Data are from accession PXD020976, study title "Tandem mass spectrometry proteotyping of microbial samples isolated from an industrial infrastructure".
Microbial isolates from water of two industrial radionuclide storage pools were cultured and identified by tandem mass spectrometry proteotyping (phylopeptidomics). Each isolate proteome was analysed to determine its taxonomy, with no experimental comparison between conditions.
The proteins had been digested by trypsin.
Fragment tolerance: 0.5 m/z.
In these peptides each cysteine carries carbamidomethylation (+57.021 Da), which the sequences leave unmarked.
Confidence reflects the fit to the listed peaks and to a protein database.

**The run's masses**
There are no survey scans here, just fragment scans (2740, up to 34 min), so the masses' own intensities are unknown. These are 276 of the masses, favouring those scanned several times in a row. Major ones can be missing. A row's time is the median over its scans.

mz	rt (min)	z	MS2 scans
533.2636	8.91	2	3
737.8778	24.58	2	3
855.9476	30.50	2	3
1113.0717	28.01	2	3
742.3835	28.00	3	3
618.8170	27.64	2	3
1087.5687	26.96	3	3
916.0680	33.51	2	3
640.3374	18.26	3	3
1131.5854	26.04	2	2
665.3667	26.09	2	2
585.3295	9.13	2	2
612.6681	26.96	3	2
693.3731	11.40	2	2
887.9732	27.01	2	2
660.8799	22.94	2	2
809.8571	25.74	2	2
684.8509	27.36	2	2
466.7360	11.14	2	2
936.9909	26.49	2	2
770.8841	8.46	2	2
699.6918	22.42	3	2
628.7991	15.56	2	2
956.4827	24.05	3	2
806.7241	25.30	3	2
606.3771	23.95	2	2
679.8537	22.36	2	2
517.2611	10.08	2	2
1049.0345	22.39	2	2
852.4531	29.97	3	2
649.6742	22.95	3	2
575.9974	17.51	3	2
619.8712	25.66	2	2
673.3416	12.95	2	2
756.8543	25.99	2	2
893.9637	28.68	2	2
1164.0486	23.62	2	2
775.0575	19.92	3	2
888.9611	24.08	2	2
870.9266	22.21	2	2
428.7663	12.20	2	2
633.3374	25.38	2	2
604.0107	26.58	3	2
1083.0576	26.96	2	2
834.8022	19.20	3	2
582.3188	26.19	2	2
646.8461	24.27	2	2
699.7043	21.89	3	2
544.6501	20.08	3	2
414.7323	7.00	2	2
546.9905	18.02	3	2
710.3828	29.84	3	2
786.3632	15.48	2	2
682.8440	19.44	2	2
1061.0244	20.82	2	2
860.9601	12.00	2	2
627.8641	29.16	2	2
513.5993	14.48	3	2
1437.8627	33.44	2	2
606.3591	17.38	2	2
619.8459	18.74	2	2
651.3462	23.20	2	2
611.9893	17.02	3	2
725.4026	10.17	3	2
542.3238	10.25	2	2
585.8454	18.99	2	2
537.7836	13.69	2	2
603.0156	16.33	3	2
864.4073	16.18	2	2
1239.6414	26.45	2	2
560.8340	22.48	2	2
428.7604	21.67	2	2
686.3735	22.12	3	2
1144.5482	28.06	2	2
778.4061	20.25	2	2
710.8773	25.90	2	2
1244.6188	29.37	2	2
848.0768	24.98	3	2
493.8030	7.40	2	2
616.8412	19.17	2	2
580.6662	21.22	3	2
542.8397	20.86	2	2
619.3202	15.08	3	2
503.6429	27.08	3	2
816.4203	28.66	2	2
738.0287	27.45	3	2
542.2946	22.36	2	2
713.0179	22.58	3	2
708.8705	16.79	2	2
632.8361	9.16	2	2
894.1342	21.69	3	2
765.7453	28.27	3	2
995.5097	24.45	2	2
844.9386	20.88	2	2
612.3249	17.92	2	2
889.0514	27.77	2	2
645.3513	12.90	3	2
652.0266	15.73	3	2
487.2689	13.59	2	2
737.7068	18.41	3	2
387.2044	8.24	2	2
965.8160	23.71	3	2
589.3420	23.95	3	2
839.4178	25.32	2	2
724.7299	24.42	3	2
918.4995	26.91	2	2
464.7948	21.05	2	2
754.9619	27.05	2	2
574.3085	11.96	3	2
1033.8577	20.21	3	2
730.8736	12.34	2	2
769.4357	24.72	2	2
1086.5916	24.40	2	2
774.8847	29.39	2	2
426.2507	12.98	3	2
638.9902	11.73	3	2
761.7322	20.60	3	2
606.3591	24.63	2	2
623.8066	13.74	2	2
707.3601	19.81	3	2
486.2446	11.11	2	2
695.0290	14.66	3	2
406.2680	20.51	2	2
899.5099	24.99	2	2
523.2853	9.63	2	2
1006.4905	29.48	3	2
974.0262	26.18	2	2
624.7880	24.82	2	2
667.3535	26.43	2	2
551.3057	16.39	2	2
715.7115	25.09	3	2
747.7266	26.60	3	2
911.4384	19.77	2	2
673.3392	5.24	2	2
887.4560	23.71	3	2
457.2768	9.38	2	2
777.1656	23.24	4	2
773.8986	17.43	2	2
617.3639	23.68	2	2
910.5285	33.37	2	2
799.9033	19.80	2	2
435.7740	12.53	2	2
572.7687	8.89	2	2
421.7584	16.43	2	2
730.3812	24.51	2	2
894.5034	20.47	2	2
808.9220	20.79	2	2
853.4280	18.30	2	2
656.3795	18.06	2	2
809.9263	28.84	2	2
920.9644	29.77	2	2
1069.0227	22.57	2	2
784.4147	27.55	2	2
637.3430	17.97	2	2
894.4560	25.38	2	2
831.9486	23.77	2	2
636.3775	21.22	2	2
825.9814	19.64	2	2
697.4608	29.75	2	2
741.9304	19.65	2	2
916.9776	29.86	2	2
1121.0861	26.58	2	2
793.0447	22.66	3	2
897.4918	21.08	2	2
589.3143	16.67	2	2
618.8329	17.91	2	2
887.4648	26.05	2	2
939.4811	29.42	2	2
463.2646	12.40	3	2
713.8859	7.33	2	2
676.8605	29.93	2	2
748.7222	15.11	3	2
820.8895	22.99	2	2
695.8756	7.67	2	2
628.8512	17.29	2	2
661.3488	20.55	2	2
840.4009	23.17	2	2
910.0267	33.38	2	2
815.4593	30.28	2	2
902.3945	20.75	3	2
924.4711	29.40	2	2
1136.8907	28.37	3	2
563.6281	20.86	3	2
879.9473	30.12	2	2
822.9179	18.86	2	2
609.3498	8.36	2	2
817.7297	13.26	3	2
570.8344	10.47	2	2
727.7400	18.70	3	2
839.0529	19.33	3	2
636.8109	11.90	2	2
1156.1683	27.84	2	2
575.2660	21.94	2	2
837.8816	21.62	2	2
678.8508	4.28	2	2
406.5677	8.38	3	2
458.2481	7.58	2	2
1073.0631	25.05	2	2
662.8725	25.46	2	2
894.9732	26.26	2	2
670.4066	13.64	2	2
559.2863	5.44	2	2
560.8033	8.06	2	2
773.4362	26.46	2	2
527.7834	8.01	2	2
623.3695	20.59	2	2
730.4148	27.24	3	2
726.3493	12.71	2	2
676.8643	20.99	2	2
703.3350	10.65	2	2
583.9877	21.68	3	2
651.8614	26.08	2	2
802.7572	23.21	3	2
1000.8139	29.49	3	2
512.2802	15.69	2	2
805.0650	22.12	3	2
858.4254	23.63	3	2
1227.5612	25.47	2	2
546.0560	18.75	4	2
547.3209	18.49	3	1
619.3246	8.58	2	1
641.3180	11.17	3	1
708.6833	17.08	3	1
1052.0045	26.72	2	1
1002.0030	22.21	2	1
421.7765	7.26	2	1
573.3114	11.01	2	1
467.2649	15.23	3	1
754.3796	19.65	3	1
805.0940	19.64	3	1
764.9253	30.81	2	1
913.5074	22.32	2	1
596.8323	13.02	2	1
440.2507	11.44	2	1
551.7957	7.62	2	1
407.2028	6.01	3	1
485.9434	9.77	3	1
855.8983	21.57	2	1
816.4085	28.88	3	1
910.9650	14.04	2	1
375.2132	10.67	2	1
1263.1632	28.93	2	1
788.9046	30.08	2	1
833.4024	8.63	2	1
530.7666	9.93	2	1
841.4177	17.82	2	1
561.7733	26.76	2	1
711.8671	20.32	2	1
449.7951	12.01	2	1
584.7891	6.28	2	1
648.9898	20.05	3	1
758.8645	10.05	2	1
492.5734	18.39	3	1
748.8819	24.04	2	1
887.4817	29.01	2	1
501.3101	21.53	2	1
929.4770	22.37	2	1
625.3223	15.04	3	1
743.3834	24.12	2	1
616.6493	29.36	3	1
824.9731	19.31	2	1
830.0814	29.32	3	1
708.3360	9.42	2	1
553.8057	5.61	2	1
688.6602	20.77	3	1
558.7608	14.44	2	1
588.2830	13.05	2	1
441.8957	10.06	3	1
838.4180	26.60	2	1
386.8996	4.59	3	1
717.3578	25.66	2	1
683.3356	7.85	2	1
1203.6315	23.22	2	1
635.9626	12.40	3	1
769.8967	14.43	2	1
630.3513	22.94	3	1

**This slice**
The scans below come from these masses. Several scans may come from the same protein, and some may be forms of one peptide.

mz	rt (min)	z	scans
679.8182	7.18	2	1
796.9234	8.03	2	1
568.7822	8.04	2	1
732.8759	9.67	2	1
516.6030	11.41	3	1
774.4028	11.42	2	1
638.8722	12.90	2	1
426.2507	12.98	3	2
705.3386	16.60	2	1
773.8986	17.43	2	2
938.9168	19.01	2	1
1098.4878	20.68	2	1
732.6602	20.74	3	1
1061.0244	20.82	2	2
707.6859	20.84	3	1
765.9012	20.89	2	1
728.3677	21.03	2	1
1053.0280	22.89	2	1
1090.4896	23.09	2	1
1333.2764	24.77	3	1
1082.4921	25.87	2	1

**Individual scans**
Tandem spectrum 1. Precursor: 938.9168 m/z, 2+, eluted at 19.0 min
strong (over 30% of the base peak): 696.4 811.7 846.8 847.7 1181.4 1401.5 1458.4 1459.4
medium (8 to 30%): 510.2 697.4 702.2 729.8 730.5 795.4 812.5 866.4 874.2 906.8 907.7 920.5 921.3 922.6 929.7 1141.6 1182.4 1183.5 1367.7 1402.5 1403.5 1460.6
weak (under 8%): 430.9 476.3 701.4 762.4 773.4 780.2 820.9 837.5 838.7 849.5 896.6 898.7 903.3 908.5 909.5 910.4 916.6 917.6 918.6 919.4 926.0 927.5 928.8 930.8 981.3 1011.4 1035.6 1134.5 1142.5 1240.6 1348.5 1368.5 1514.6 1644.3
Candidate: AIAYGPYCDAVWM(+15.99)ESK
Confidence: 99%
Peak annotations: 510.2 is y4; 696.4 is y5; 795.4 is y6; 866.4 is y7; 981.3 is y8; 1141.6 is y9; 1401.5 is y11; 701.4 is y11++; 1458.4 is y12; 729.8 is y12++; 811.7 is y13++; 846.8 is y14++; 903.3 is y15++; 476.3 is b5; 896.6 is b8; 1011.4 is b9; 1181.4 is b11; 1367.7 is b12; 1514.6 is b13; 849.5 is y7-NH3; 697.4 is y5 iso1; 1142.5 is y9 iso1; 1182.4 is b11 iso1; 1402.5 is y11 iso1; 1459.4 is y12 iso1

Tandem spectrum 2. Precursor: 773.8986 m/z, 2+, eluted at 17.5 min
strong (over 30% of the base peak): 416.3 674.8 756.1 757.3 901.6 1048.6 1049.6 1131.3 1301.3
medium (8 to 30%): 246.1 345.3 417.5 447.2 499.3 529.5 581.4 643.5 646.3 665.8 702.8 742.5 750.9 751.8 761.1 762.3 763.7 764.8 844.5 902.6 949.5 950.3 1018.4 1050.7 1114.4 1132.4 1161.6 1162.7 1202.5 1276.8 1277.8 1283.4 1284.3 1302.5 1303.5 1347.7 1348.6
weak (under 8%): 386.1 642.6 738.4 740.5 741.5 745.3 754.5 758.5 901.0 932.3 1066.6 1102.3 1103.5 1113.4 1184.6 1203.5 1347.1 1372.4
Candidate: AQADIM(+15.99)GSDLIAVAR
Confidence: 99%
Peak annotations: 246.1 is y2; 345.3 is y3; 416.3 is y4; 529.5 is y5; 642.6 is y6; 844.5 is y8; 901.6 is y9; 1048.6 is y10; 1161.6 is y11; 581.4 is y11++; 1276.8 is y12; 1347.7 is y13; 674.8 is y13++; 738.4 is y14++; 386.1 is b4; 499.3 is b5; 646.3 is b6; 1018.4 is b10; 1131.3 is b11; 1202.5 is b12; 1301.3 is b13; 1372.4 is b14; 740.5 is y7-NH3; 1113.4 is b11-H2O; 1114.4 is b11-NH3; 1184.6 is b12-H2O; 1103.5 is a11; 417.5 is y4 iso1; 902.6 is y9 iso1; 1049.6 is y10 iso1; 1132.4 is b11 iso1; 1162.7 is y11 iso1; 1203.5 is b12 iso1; 1277.8 is y12 iso1; 1302.5 is b13 iso1; 1348.6 is y13 iso1

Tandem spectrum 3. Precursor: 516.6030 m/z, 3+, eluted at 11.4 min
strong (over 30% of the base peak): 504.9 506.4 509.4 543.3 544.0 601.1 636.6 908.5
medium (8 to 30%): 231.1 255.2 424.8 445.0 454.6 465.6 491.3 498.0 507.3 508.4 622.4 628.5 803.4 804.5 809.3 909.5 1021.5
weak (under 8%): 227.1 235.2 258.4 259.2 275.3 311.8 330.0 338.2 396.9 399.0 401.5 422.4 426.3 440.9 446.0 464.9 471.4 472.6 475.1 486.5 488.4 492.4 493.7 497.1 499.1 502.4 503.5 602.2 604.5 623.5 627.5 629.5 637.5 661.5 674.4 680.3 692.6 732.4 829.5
Candidate: EFADGVHAVIPHQK
Confidence: 99%
Peak annotations: 275.3 is y2; 509.4 is y4; 255.2 is y4++; 622.4 is y5; 396.9 is y7++; 465.6 is y8++; 543.3 is y10++; 601.1 is y11++; 636.6 is y12++; 424.8 is y12+++; 491.3 is y4-H2O; 445.0 is b4-H2O; 809.3 is b8-H2O; 454.6 is b9-H2O++; 1021.5 is b10-H2O; 628.5 is b12-H2O++; 446.0 is b4-H2O iso1; 623.5 is y5 iso1

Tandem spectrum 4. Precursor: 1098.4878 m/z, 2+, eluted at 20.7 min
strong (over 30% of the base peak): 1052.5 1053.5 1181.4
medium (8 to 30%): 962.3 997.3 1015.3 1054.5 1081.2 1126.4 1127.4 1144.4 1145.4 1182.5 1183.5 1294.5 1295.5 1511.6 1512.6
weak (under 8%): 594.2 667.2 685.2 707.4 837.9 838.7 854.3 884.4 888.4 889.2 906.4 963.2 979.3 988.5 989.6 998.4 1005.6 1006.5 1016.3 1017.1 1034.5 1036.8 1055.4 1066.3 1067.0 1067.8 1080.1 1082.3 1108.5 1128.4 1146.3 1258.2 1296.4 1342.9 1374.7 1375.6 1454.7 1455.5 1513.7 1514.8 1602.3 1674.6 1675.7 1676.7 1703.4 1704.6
Candidate: DASFTYGCLEPTM(+15.99)LTQM(+15.99)AK
Confidence: 99%
Peak annotations: 594.2 is y5; 707.4 is y6; 854.3 is y7; 1052.5 is y9; 1181.4 is y10; 1294.5 is y11; 1454.7 is y12; 1511.6 is y13; 1674.6 is y14; 837.9 is y14++; 888.4 is y15++; 962.3 is y16++; 685.2 is b6; 1015.3 is b9; 1144.4 is b10; 667.2 is b6-H2O; 997.3 is b9-H2O; 1126.4 is b10-H2O; 1675.7 is a15; 998.4 is b9-H2O iso1; 1016.3 is b9 iso1; 1053.5 is y9 iso1; 1127.4 is b10-H2O iso1; 1145.4 is b10 iso1; 1182.5 is y10 iso1; 1295.5 is y11 iso1; 1512.6 is y13 iso1

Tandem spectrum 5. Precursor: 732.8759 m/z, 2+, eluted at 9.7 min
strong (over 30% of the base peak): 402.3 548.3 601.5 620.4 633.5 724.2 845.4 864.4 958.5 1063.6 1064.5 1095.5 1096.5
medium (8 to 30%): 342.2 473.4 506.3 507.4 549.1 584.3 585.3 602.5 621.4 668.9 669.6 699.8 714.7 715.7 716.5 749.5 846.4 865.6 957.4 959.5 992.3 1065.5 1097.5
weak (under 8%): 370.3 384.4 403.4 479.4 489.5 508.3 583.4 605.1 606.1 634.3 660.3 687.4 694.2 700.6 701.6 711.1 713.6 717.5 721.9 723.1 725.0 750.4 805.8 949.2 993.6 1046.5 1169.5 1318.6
Candidate: GAAGIHIEDQAPGTK
Confidence: 99%
Peak annotations: 402.3 is y4; 473.4 is y5; 601.5 is y6; 845.4 is y8; 958.5 is y9; 1095.5 is y10; 548.3 is y10++; 605.1 is y11++; 633.5 is y12++; 668.9 is y13++; 370.3 is b5; 507.4 is b6; 620.4 is b7; 749.5 is b8; 864.4 is b9; 992.3 is b10; 1063.6 is b11; 384.4 is y4-H2O; 583.4 is y6-H2O; 584.3 is y6-NH3; 1046.5 is b11-NH3; 342.2 is a5; 479.4 is a6; 724.2 is p-H2O++; 403.4 is y4 iso1; 508.3 is b6 iso1; 602.5 is y6 iso1; 621.4 is b7 iso1; 750.4 is b8 iso1; 865.6 is b9 iso1; 959.5 is y9 iso1; 1064.5 is b11 iso1; 1096.5 is y10 iso1

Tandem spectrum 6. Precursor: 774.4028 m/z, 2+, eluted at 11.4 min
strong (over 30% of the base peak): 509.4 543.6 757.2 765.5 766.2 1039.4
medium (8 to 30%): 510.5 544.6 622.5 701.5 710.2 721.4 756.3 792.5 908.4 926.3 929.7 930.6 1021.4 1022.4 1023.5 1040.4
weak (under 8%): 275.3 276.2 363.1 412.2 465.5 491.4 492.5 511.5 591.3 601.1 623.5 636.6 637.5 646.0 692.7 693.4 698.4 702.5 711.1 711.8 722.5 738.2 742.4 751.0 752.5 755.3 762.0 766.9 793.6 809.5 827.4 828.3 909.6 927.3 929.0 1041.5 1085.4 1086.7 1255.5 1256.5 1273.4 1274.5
Same neutral mass as scan 3, in a different charge state and at about the same time. The peaks in common include scan 3's y2, y4, y5, y8++ and y10++.
Candidate: EFADGVHAVIPHQK
Confidence: 99%
Peak annotations: 275.3 is y2; 412.2 is y3; 509.4 is y4; 622.5 is y5; 721.4 is y6; 792.5 is y7; 929.7 is y8; 465.5 is y8++; 543.6 is y10++; 710.2 is y13++; 756.3 is b7; 827.4 is b8; 926.3 is b9; 1039.4 is b10; 491.4 is y4-H2O; 738.2 is b7-H2O; 809.5 is b8-H2O; 908.4 is b9-H2O; 1021.4 is b10-H2O; 1255.5 is b12-H2O; 591.3 is a6; 765.5 is p-H2O++; 510.5 is y4 iso1; 623.5 is y5 iso1; 722.5 is y6 iso1; 793.6 is y7 iso1; 828.3 is b8 iso1; 909.6 is b9-H2O iso1; 927.3 is b9 iso1; 930.6 is y8 iso1; 1022.4 is b10-H2O iso1; 1040.4 is b10 iso1

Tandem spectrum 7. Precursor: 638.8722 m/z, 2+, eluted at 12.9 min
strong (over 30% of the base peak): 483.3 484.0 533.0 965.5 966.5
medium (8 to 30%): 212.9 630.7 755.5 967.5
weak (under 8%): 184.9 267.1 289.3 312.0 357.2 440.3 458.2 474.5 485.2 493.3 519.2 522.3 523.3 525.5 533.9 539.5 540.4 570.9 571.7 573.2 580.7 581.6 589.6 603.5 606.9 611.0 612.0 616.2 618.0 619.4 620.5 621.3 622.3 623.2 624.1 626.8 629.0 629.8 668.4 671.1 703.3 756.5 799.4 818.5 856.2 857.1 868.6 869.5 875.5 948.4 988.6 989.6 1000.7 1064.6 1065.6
Candidate: VLVPISEHINR
Confidence: 99%
Peak annotations: 289.3 is y2; 539.5 is y4; 668.4 is y5; 755.5 is y6; 868.6 is y7; 965.5 is y8; 483.3 is y8++; 1064.6 is y9; 533.0 is y9++; 212.9 is b2; 988.6 is b9; 540.4 is y4 iso1; 756.5 is y6 iso1; 966.5 is y8 iso1; 989.6 is b9 iso1; 1065.6 is y9 iso1

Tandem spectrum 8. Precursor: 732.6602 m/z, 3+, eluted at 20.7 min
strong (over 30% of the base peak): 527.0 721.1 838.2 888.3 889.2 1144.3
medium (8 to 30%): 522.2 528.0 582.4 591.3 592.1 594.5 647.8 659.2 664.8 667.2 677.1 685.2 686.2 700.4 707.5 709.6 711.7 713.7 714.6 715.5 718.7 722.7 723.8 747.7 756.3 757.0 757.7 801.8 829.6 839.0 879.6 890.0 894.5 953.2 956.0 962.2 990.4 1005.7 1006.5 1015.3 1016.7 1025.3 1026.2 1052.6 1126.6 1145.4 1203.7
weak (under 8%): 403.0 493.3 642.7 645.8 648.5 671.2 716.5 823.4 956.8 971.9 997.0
Same neutral mass as scan 4, in a different charge state and at about the same time. Recurring here: that scan's b9, b10, y5, y6, y9, y14++, y15++ and y16++.
Candidate: DASFTYGCLEPTM(+15.99)LTQM(+15.99)AK
Confidence: 99%
Peak annotations: 493.3 is y4; 594.5 is y5; 707.5 is y6; 1052.6 is y9; 527.0 is y9++; 591.3 is y10++; 647.8 is y11++; 756.3 is y13++; 838.2 is y14++; 888.3 is y15++; 962.2 is y16++; 1005.7 is y17++; 522.2 is b5; 685.2 is b6; 1015.3 is b9; 1144.3 is b10; 801.8 is b14++; 1025.3 is b18++; 403.0 is b4-H2O; 667.2 is b6-H2O; 686.2 is b6 iso1; 1145.4 is b10 iso1

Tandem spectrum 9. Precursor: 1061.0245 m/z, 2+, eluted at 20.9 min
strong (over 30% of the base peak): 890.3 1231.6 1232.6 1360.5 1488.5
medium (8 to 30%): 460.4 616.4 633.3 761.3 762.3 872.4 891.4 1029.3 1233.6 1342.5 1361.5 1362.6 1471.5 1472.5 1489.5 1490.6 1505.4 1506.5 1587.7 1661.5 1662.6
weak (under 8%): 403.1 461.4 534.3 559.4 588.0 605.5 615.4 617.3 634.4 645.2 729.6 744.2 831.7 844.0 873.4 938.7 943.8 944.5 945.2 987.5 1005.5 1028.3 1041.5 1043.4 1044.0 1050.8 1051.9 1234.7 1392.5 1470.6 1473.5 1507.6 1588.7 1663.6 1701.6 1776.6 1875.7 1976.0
Candidate: AYGELVQEPEM(+15.99)ELGVDVVK
Confidence: 99%
Peak annotations: 460.4 is y4; 559.4 is y5; 616.4 is y6; 1005.5 is y9; 1231.6 is y11; 1360.5 is y12; 1488.5 is y13; 1587.7 is y14; 943.8 is y17++; 534.3 is b5; 633.3 is b6; 761.3 is b7; 890.3 is b8; 1392.5 is b12; 1505.4 is b13; 1661.5 is b15; 1776.6 is b16; 1875.7 is b17; 1342.5 is y12-H2O; 1470.6 is y13-H2O; 1471.5 is y13-NH3; 403.1 is b4-H2O; 615.4 is b6-H2O; 744.2 is b7-NH3; 872.4 is b8-H2O; 461.4 is y4 iso1; 617.3 is y6 iso1; 634.4 is b6 iso1; 891.4 is b8 iso1; 1232.6 is y11 iso1; 1361.5 is y12 iso1; 1472.5 is y13-NH3 iso1; 1489.5 is y13 iso1; 1506.5 is b13 iso1; 1588.7 is y14 iso1; 1662.6 is b15 iso1

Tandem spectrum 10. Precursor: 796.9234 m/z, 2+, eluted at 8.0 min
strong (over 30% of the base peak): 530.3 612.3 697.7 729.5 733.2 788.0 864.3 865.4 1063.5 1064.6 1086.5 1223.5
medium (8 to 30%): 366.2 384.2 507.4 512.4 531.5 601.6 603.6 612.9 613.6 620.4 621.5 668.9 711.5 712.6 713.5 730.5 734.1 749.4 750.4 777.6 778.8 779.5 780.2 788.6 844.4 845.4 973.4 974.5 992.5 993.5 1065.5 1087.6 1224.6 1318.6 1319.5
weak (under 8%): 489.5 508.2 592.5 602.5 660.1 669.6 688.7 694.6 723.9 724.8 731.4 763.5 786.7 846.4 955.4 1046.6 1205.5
Relative to scan 5, this peptide measures about 128.10 Da heavier. Shared peaks include that scan's b6, b7, b8, b9, b10 and b11. Moved by the same mass: scan 5's y4 to 530.3 (y5 here), y5 to 601.6 (y6 here), y6 to 729.5 (y7 here), y8 to 973.4 (y9 here), y9 to 1086.5 (y10 here).
Candidate: GAAGIHIEDQAPGTKK
Confidence: 99%
Peak annotations: 530.3 is y5; 601.6 is y6; 729.5 is y7; 844.4 is y8; 973.4 is y9; 1086.5 is y10; 1223.5 is y11; 612.3 is y11++; 668.9 is y12++; 697.7 is y13++; 733.2 is y14++; 507.4 is b6; 620.4 is b7; 749.4 is b8; 864.3 is b9; 992.5 is b10; 1063.5 is b11; 1318.6 is b14; 512.4 is y5-H2O; 711.5 is y7-H2O; 955.4 is y9-H2O; 1205.5 is y11-H2O; 489.5 is b6-H2O; 1046.6 is b11-NH3; 592.5 is a7; 788.0 is p-H2O++; 508.2 is b6 iso1; 531.5 is y5 iso1; 621.5 is b7 iso1; 730.5 is y7 iso1; 750.4 is b8 iso1; 845.4 is y8 iso1; 865.4 is b9 iso1; 993.5 is b10 iso1; 1064.6 is b11 iso1; 1087.6 is y10 iso1; 1224.6 is y11 iso1; 1319.5 is b14 iso1

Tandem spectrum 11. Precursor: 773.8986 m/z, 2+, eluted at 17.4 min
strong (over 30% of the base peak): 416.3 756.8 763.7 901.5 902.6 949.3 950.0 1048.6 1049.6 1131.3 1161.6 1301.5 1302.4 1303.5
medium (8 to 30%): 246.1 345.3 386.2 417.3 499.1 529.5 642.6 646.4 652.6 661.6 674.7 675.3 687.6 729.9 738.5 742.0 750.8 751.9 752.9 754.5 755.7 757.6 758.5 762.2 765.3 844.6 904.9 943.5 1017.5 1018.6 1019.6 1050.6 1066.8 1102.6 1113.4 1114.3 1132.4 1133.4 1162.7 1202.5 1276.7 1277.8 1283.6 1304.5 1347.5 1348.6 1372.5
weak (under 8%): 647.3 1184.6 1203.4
The same precursor as scan 2 and at about the same time. Recurring here: that scan's y8, y9, y10, y11, y12, y13, y13++ and y14++.
Candidate: AQADIM(+15.99)GSDLIAVAR
Confidence: 99%
Peak annotations: 246.1 is y2; 345.3 is y3; 416.3 is y4; 529.5 is y5; 642.6 is y6; 844.6 is y8; 901.5 is y9; 1048.6 is y10; 1161.6 is y11; 1276.7 is y12; 1347.5 is y13; 674.7 is y13++; 738.5 is y14++; 386.2 is b4; 499.1 is b5; 646.4 is b6; 1018.6 is b10; 1131.3 is b11; 1202.5 is b12; 1301.5 is b13; 1372.5 is b14; 1113.4 is b11-H2O; 1184.6 is b12-H2O; 1283.6 is b13-H2O; 417.3 is y4 iso1; 647.3 is b6 iso1; 902.6 is y9 iso1; 1019.6 is b10 iso1; 1049.6 is y10 iso1; 1114.3 is b11-H2O iso1; 1132.4 is b11 iso1; 1162.7 is y11 iso1; 1203.4 is b12 iso1; 1277.8 is y12 iso1; 1302.4 is b13 iso1; 1348.6 is y13 iso1

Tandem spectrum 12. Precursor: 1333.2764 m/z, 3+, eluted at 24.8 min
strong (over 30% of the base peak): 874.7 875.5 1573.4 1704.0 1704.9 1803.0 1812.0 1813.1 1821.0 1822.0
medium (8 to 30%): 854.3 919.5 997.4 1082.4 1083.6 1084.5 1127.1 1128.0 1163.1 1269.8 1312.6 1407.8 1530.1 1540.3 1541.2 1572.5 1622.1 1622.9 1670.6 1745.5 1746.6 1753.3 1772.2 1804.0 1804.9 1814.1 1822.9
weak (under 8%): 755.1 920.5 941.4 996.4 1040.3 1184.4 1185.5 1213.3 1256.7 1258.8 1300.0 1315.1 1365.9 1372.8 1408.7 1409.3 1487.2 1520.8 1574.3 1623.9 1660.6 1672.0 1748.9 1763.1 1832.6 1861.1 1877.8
Candidate: YLDTVYVSGWQSSSTASSSDEPGPDLADYPYTTVPNK
Confidence: 99%
Peak annotations: 919.5 is y8; 1082.4 is y9; 874.7 is y16++; 996.4 is y18++; 1083.6 is y20++; 1127.1 is y21++; 1213.3 is y23++; 1256.7 is y24++; 1407.8 is y27++; 1572.5 is y30++; 1622.1 is y31++; 1704.0 is y32++; 1753.3 is y33++; 755.1 is b6; 854.3 is b7; 941.4 is b8; 1184.4 is b10; 1312.6 is b11; 1832.6 is b17; 1365.9 is b26++; 1540.3 is b29++; 1670.6 is b31++; 1821.0 is b34++; 1812.0 is b34-H2O++; 920.5 is y8 iso1; 1185.5 is b10 iso1

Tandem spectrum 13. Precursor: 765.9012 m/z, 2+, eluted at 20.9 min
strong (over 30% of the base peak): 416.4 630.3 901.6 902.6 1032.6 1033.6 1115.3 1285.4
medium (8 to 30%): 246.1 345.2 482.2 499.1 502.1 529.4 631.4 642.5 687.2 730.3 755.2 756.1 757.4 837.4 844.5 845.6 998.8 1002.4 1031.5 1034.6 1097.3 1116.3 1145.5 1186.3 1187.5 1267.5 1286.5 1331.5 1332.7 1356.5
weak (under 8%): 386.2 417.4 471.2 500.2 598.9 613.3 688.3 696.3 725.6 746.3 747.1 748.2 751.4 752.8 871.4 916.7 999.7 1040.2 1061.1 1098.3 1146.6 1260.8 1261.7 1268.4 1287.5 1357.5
Compared with scan 2, this peptide measures about 15.99 Da lighter. The peaks in common include scan 2's b5, y2, y3, y4, y5, y6, y8 and y9. Shifted by that mass: that scan's b6 to 630.3, b10 to 1002.4, b11 to 1115.3, b12 to 1186.3, b13 to 1285.4.
Candidate: AQADIMGSDLIAVAR
Confidence: 99%
Peak annotations: 246.1 is y2; 345.2 is y3; 416.4 is y4; 529.4 is y5; 642.5 is y6; 844.5 is y8; 901.6 is y9; 1032.6 is y10; 1145.5 is y11; 1260.8 is y12; 1331.5 is y13; 730.3 is y14++; 386.2 is b4; 499.1 is b5; 630.3 is b6; 687.2 is b7; 1002.4 is b10; 1115.3 is b11; 1186.3 is b12; 1285.4 is b13; 1356.5 is b14; 482.2 is b5-NH3; 613.3 is b6-NH3; 871.4 is b9-H2O; 1267.5 is b13-H2O; 471.2 is a5; 746.3 is a8; 417.4 is y4 iso1; 500.2 is b5 iso1; 631.4 is b6 iso1; 688.3 is b7 iso1; 845.6 is y8 iso1; 902.6 is y9 iso1; 1033.6 is y10 iso1; 1116.3 is b11 iso1; 1146.6 is y11 iso1; 1187.5 is b12 iso1; 1261.7 is y12 iso1; 1286.5 is b13 iso1; 1332.7 is y13 iso1; 1357.5 is b14 iso1

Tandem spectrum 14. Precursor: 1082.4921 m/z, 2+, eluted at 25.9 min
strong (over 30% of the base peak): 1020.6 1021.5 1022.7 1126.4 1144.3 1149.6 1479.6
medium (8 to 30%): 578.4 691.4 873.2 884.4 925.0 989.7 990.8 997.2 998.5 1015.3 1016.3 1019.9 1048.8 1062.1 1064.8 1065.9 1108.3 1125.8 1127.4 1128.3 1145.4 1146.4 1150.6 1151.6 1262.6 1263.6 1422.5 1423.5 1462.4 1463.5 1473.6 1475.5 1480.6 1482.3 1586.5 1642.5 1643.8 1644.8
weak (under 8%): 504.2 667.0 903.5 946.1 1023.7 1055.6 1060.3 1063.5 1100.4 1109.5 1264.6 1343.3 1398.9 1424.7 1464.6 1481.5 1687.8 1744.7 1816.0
Relative to scan 8, this peptide measures about 31.99 Da lighter. Shared peaks include scan 8's b9 and b10. Moved by the same mass, divided by the ion's charge: that scan's y9 to 1020.6, y16++ to 946.1, y17++ to 989.7.
Candidate: DASFTYGCLEPTMLTQMAK
Confidence: 99%
Peak annotations: 578.4 is y5; 691.4 is y6; 1020.6 is y9; 1149.6 is y10; 1262.6 is y11; 1422.5 is y12; 1479.6 is y13; 1642.5 is y14; 946.1 is y16++; 989.7 is y17++; 1015.3 is b9; 1144.3 is b10; 1473.6 is b13; 1586.5 is b14; 1687.8 is b15; 504.2 is b5-H2O; 667.0 is b6-H2O; 884.4 is b8-H2O; 1126.4 is b10-H2O; 1016.3 is b9 iso1; 1021.5 is y9 iso1; 1127.4 is b10-H2O iso1; 1145.4 is b10 iso1; 1150.6 is y10 iso1; 1263.6 is y11 iso1; 1423.5 is y12 iso1; 1480.6 is y13 iso1

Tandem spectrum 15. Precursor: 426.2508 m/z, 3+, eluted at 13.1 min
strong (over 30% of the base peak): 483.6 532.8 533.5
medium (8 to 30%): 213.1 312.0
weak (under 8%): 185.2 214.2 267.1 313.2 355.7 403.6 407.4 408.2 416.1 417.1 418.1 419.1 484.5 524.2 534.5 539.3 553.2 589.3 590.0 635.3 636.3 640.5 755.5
The same neutral mass as scan 7, in a different charge state and at about the same time. The peaks in common include scan 7's b2, y8++ and y9++.
Candidate: VLVPISEHINR
Confidence: 99%
Peak annotations: 483.6 is y8++; 532.8 is y9++; 355.7 is y9+++; 589.3 is y10++; 213.1 is b2; 312.0 is b3; 185.2 is a2

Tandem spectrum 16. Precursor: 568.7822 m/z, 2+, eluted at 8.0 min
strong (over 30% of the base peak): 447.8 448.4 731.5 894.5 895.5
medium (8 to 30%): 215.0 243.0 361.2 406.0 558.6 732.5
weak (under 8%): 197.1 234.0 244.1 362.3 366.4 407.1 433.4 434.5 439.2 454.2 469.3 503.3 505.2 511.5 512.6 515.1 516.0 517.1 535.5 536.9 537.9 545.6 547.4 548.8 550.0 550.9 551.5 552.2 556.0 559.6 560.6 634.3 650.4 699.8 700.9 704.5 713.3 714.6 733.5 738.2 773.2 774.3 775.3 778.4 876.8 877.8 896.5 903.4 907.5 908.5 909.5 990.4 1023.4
Candidate: IEYPSNAQSK
Confidence: 99%
Peak annotations: 634.3 is y6; 731.5 is y7; 366.4 is y7++; 894.5 is y8; 447.8 is y8++; 243.0 is b2; 406.0 is b3; 503.3 is b4; 215.0 is a2; 407.1 is b3 iso1; 732.5 is y7 iso1; 895.5 is y8 iso1

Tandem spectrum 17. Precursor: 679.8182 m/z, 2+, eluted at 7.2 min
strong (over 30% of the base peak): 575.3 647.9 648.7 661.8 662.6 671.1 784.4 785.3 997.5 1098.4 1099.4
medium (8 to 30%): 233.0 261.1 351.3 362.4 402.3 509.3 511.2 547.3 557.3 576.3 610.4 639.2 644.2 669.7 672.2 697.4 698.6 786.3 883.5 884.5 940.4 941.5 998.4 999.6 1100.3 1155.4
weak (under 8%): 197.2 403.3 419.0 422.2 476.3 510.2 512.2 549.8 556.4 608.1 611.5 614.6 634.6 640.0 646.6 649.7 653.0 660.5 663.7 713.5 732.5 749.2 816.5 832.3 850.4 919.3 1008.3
Candidate: M(+15.99)ITGGVSSTSAM(+15.99)GK
Confidence: 99%
Peak annotations: 351.3 is y3; 422.2 is y4; 509.3 is y5; 610.4 is y6; 697.4 is y7; 784.4 is y8; 883.5 is y9; 940.4 is y10; 997.5 is y11; 1098.4 is y12; 549.8 is y12++; 261.1 is b2; 362.4 is b3; 476.3 is b5; 575.3 is b6; 749.2 is b8; 850.4 is b9; 1008.3 is b11; 1155.4 is b12; 557.3 is b6-H2O; 644.2 is b7-H2O; 832.3 is b9-H2O; 919.3 is b10-H2O; 233.0 is a2; 547.3 is a6; 671.1 is p-H2O++; 510.2 is y5 iso1; 576.3 is b6 iso1; 611.5 is y6 iso1; 698.6 is y7 iso1; 785.3 is y8 iso1; 884.5 is y9 iso1; 941.5 is y10 iso1; 998.4 is y11 iso1; 1099.4 is y12 iso1

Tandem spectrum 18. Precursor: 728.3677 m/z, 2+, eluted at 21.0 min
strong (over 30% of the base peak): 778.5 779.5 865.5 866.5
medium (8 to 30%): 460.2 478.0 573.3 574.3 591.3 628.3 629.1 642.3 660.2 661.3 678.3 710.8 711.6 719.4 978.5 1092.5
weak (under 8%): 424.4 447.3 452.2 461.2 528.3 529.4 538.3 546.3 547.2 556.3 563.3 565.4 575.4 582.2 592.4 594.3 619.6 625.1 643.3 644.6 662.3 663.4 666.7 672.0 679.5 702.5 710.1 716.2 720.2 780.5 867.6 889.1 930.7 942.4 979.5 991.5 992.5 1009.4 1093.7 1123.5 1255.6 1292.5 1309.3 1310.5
Candidate: LSYNLSPSFNWK
Confidence: 99%
Peak annotations: 447.3 is y3; 594.3 is y4; 778.5 is y6; 865.5 is y7; 978.5 is y8; 1092.5 is y9; 1255.6 is y10; 628.3 is y10++; 478.0 is b4; 591.3 is b5; 678.3 is b6; 1123.5 is b10; 460.2 is b4-H2O; 573.3 is b5-H2O; 574.3 is b5-NH3; 660.2 is b6-H2O; 991.5 is b9-H2O; 992.5 is b9-NH3; 1292.5 is b11-NH3; 563.3 is a5; 719.4 is p-H2O++; 575.4 is b5-NH3 iso1; 592.4 is b5 iso1; 679.5 is b6 iso1; 779.5 is y6 iso1; 866.5 is y7 iso1; 979.5 is y8 iso1; 1093.7 is y9 iso1

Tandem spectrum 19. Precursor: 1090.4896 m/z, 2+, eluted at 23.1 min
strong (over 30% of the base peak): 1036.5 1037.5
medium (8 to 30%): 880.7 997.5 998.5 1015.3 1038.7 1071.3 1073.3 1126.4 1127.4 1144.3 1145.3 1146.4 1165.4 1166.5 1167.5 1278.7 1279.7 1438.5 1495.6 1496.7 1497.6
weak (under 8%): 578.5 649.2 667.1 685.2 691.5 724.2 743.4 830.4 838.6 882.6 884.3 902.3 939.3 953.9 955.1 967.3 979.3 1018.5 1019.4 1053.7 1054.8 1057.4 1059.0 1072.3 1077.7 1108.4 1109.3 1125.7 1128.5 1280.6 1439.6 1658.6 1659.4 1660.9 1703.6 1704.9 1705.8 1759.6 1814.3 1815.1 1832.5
Relative to scan 8, the neutral mass is about 15.99 Da lighter. The peaks in common include scan 8's b6, b9 and b10. Shifted by that mass, divided by the ion's charge: scan 8's y9 to 1036.5, y15++ to 880.7, y16++ to 953.9, y17++ to 997.5.
Candidate: DASFTYGCLEPTM(+15.99)LTQMAK
Confidence: 98%
Peak annotations: 939.3 is y8; 1036.5 is y9; 1165.4 is y10; 1278.7 is y11; 1438.5 is y12; 1495.6 is y13; 1658.6 is y14; 1759.6 is y15; 880.7 is y15++; 953.9 is y16++; 997.5 is y17++; 685.2 is b6; 902.3 is b8; 1015.3 is b9; 1144.3 is b10; 1703.6 is b15; 1018.5 is y9-H2O; 667.1 is b6-H2O; 724.2 is b7-H2O; 884.3 is b8-H2O; 1126.4 is b10-H2O; 1037.5 is y9 iso1; 1127.4 is b10-H2O iso1; 1145.3 is b10 iso1; 1166.5 is y10 iso1; 1279.7 is y11 iso1; 1439.6 is y12 iso1; 1496.7 is y13 iso1

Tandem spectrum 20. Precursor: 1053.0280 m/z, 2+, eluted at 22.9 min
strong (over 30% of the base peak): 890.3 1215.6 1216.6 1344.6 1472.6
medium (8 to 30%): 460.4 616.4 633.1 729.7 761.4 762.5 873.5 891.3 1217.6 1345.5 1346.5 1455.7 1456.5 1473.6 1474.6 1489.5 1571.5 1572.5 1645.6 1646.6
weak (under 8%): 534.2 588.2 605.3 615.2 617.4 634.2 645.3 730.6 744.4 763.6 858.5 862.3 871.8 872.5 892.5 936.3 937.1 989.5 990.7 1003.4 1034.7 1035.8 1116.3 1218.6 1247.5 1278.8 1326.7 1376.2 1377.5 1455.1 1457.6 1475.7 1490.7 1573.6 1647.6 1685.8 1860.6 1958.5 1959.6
Relative to scan 9, this peptide measures about 15.99 Da lighter. Shared peaks include scan 9's b5, b6, b7, b8, y4 and y6. Shifted by that mass: that scan's b13 to 1489.5, b15 to 1645.6, y9 to 989.5, y11 to 1215.6, y12 to 1344.6.
Candidate: AYGELVQEPEMELGVDVVK
Confidence: 99%
Peak annotations: 460.4 is y4; 616.4 is y6; 729.7 is y7; 858.5 is y8; 989.5 is y9; 1215.6 is y11; 1344.6 is y12; 1472.6 is y13; 1571.5 is y14; 534.2 is b5; 633.1 is b6; 761.4 is b7; 890.3 is b8; 1116.3 is b10; 1247.5 is b11; 1489.5 is b13; 1645.6 is b15; 1326.7 is y12-H2O; 1455.7 is y13-NH3; 615.2 is b6-H2O; 744.4 is b7-NH3; 872.5 is b8-H2O; 873.5 is b8-NH3; 605.3 is a6; 862.3 is a8; 617.4 is y6 iso1; 634.2 is b6 iso1; 730.6 is y7 iso1; 891.3 is b8 iso1; 1216.6 is y11 iso1; 1345.5 is y12 iso1; 1473.6 is y13 iso1; 1490.7 is b13 iso1; 1572.5 is y14 iso1; 1646.6 is b15 iso1

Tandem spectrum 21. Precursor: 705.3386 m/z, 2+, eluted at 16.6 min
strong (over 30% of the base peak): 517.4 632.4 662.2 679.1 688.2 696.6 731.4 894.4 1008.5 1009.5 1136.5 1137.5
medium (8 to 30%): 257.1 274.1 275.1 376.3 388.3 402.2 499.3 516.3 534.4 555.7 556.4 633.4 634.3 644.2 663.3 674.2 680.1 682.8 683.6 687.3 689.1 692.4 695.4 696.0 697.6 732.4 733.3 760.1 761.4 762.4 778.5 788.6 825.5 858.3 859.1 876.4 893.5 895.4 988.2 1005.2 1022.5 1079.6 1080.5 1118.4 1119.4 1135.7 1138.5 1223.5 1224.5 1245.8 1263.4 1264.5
Candidate: WSGANYVDELQK
Confidence: 99%
Peak annotations: 388.3 is y3; 517.4 is y4; 632.4 is y5; 731.4 is y6; 894.4 is y7; 1008.5 is y8; 1079.6 is y9; 1136.5 is y10; 1223.5 is y11; 274.1 is b2; 402.2 is b4; 516.3 is b5; 679.1 is b6; 778.5 is b7; 893.5 is b8; 1022.5 is b9; 1135.7 is b10; 1263.4 is b11; 662.2 is b6-NH3; 761.4 is b7-NH3; 499.3 is b5-NH3 or y4-H2O; 876.4 is b8-NH3 or y7-H2O; 696.6 is p-H2O++; 633.4 is y5 iso1; 663.3 is b6-NH3 iso1; 732.4 is y6 iso1; 762.4 is b7-NH3 iso1; 895.4 is y7 iso1; 1009.5 is y8 iso1; 1080.5 is y9 iso1; 1137.5 is y10 iso1; 1224.5 is y11 iso1; 1264.5 is b11 iso1

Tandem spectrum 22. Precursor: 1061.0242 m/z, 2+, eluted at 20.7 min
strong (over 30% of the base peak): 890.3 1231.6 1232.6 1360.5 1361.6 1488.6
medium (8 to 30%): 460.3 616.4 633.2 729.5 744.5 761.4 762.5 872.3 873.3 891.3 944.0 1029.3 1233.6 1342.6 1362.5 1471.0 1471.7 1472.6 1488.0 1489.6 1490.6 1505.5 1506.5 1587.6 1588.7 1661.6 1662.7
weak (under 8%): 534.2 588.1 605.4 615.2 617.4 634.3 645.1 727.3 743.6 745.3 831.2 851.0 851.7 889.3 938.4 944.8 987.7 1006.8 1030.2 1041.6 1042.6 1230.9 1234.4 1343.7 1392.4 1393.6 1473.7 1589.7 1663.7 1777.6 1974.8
Same precursor as scan 9 and at about the same time. Recurring here: scan 9's b13, b15, y4, y11, y12, y13, y14 and y17++.
Candidate: AYGELVQEPEM(+15.99)ELGVDVVK
Confidence: 99%
Peak annotations: 460.3 is y4; 729.5 is y7; 1231.6 is y11; 1360.5 is y12; 1488.6 is y13; 1587.6 is y14; 851.0 is y15++; 944.0 is y17++; 534.2 is b5; 633.2 is b6; 761.4 is b7; 890.3 is b8; 1392.4 is b12; 1505.5 is b13; 1661.6 is b15; 1974.8 is b18; 1342.6 is y12-H2O; 1471.7 is y13-NH3; 615.2 is b6-H2O; 872.3 is b8-H2O; 605.4 is a6; 616.4 is y6 or y11++; 634.3 is b6 iso1; 891.3 is b8 iso1; 1232.6 is y11 iso1; 1361.6 is y12 iso1; 1472.6 is y13-NH3 iso1; 1489.6 is y13 iso1; 1506.5 is b13 iso1; 1588.7 is y14 iso1; 1662.7 is b15 iso1

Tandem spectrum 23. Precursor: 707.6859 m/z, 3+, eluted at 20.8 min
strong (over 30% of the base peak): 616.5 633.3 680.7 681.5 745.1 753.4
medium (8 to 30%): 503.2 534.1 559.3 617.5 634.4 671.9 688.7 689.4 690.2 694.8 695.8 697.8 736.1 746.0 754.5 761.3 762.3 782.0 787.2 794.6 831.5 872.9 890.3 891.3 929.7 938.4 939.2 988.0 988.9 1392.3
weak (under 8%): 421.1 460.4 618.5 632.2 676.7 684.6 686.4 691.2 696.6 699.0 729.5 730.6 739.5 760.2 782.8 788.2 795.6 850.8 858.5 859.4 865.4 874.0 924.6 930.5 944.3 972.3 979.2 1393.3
Same neutral mass as scan 9, in a different charge state and at about the same time. Shared peaks include scan 9's b5, b6, b7, b8, b12, y4 and y5.
Candidate: AYGELVQEPEM(+15.99)ELGVDVVK
Confidence: 99%
Peak annotations: 460.4 is y4; 559.3 is y5; 729.5 is y7; 858.5 is y8; 503.2 is y9++; 680.7 is y12++; 745.1 is y13++; 794.6 is y14++; 850.8 is y15++; 421.1 is b4; 534.1 is b5; 633.3 is b6; 761.3 is b7; 890.3 is b8; 632.2 is b11++; 1392.3 is b12; 753.4 is b13++; 782.0 is b14++; 831.5 is b15++; 938.4 is b17++; 988.0 is b18++; 671.9 is y12-H2O++; 616.5 is y11++ or y6; 634.4 is b6 iso1; 730.6 is y7 iso1; 762.3 is b7 iso1; 859.4 is y8 iso1; 891.3 is b8 iso1; 1393.3 is b12 iso1

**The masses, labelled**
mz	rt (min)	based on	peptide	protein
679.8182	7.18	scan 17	M(+15.99)ITGGVSSTSAM(+15.99)GK	Isocitrate lyase (A0A162K4J3)
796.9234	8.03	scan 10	GAAGIHIEDQAPGTKK	Isocitrate lyase (A0A162K4J3)
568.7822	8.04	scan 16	IEYPSNAQSK	Isocitrate lyase (A0A162K4J3)
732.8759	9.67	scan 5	GAAGIHIEDQAPGTK	Isocitrate lyase (A0A162K4J3)
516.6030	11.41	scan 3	EFADGVHAVIPHQK	Isocitrate lyase (A0A162K4J3)
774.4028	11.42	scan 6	EFADGVHAVIPHQK	Isocitrate lyase (A0A162K4J3)
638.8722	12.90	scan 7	VLVPISEHINR	Isocitrate lyase (A0A162K4J3)
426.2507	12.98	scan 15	VLVPISEHINR	Isocitrate lyase (A0A162K4J3)
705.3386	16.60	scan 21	WSGANYVDELQK	Isocitrate lyase (A0A162K4J3)
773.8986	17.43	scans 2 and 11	AQADIM(+15.99)GSDLIAVAR	Isocitrate lyase (A0A162K4J3)
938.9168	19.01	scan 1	AIAYGPYCDAVWM(+15.99)ESK	Isocitrate lyase (A0A162K4J3)
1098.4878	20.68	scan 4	DASFTYGCLEPTM(+15.99)LTQM(+15.99)AK	Isocitrate lyase (A0A162K4J3)
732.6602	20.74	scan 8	DASFTYGCLEPTM(+15.99)LTQM(+15.99)AK	Isocitrate lyase (A0A162K4J3)
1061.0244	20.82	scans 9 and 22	AYGELVQEPEM(+15.99)ELGVDVVK	Isocitrate lyase (A0A162K4J3)
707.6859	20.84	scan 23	AYGELVQEPEM(+15.99)ELGVDVVK	Isocitrate lyase (A0A162K4J3)
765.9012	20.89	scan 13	AQADIMGSDLIAVAR	Isocitrate lyase (A0A162K4J3)
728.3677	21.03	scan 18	LSYNLSPSFNWK	Isocitrate lyase (A0A162K4J3)
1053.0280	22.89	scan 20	AYGELVQEPEMELGVDVVK	Isocitrate lyase (A0A162K4J3)
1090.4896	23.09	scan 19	DASFTYGCLEPTM(+15.99)LTQMAK	Isocitrate lyase (A0A162K4J3)
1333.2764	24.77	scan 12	YLDTVYVSGWQSSSTASSSDEPGPDLADYPYTTVPNK	Isocitrate lyase (A0A162K4J3)
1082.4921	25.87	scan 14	DASFTYGCLEPTMLTQMAK	Isocitrate lyase (A0A162K4J3)

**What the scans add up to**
- Scans 1, 2, 3, 4, 5, 6, 7, 8, 9, 10, 11, 12, 13, 14, 15, 16, 17, 18, 19, 20, 21, 22 and 23: 13 peptides of Isocitrate lyase (LEL_04685, A0A162K4J3, Akanthomyces lecanii). These scans cover residues 57-66, 80-135, 199-214, 222-232, 238-252, 391-406, 415-440, 491-509 and 513-538 of its 546 residues.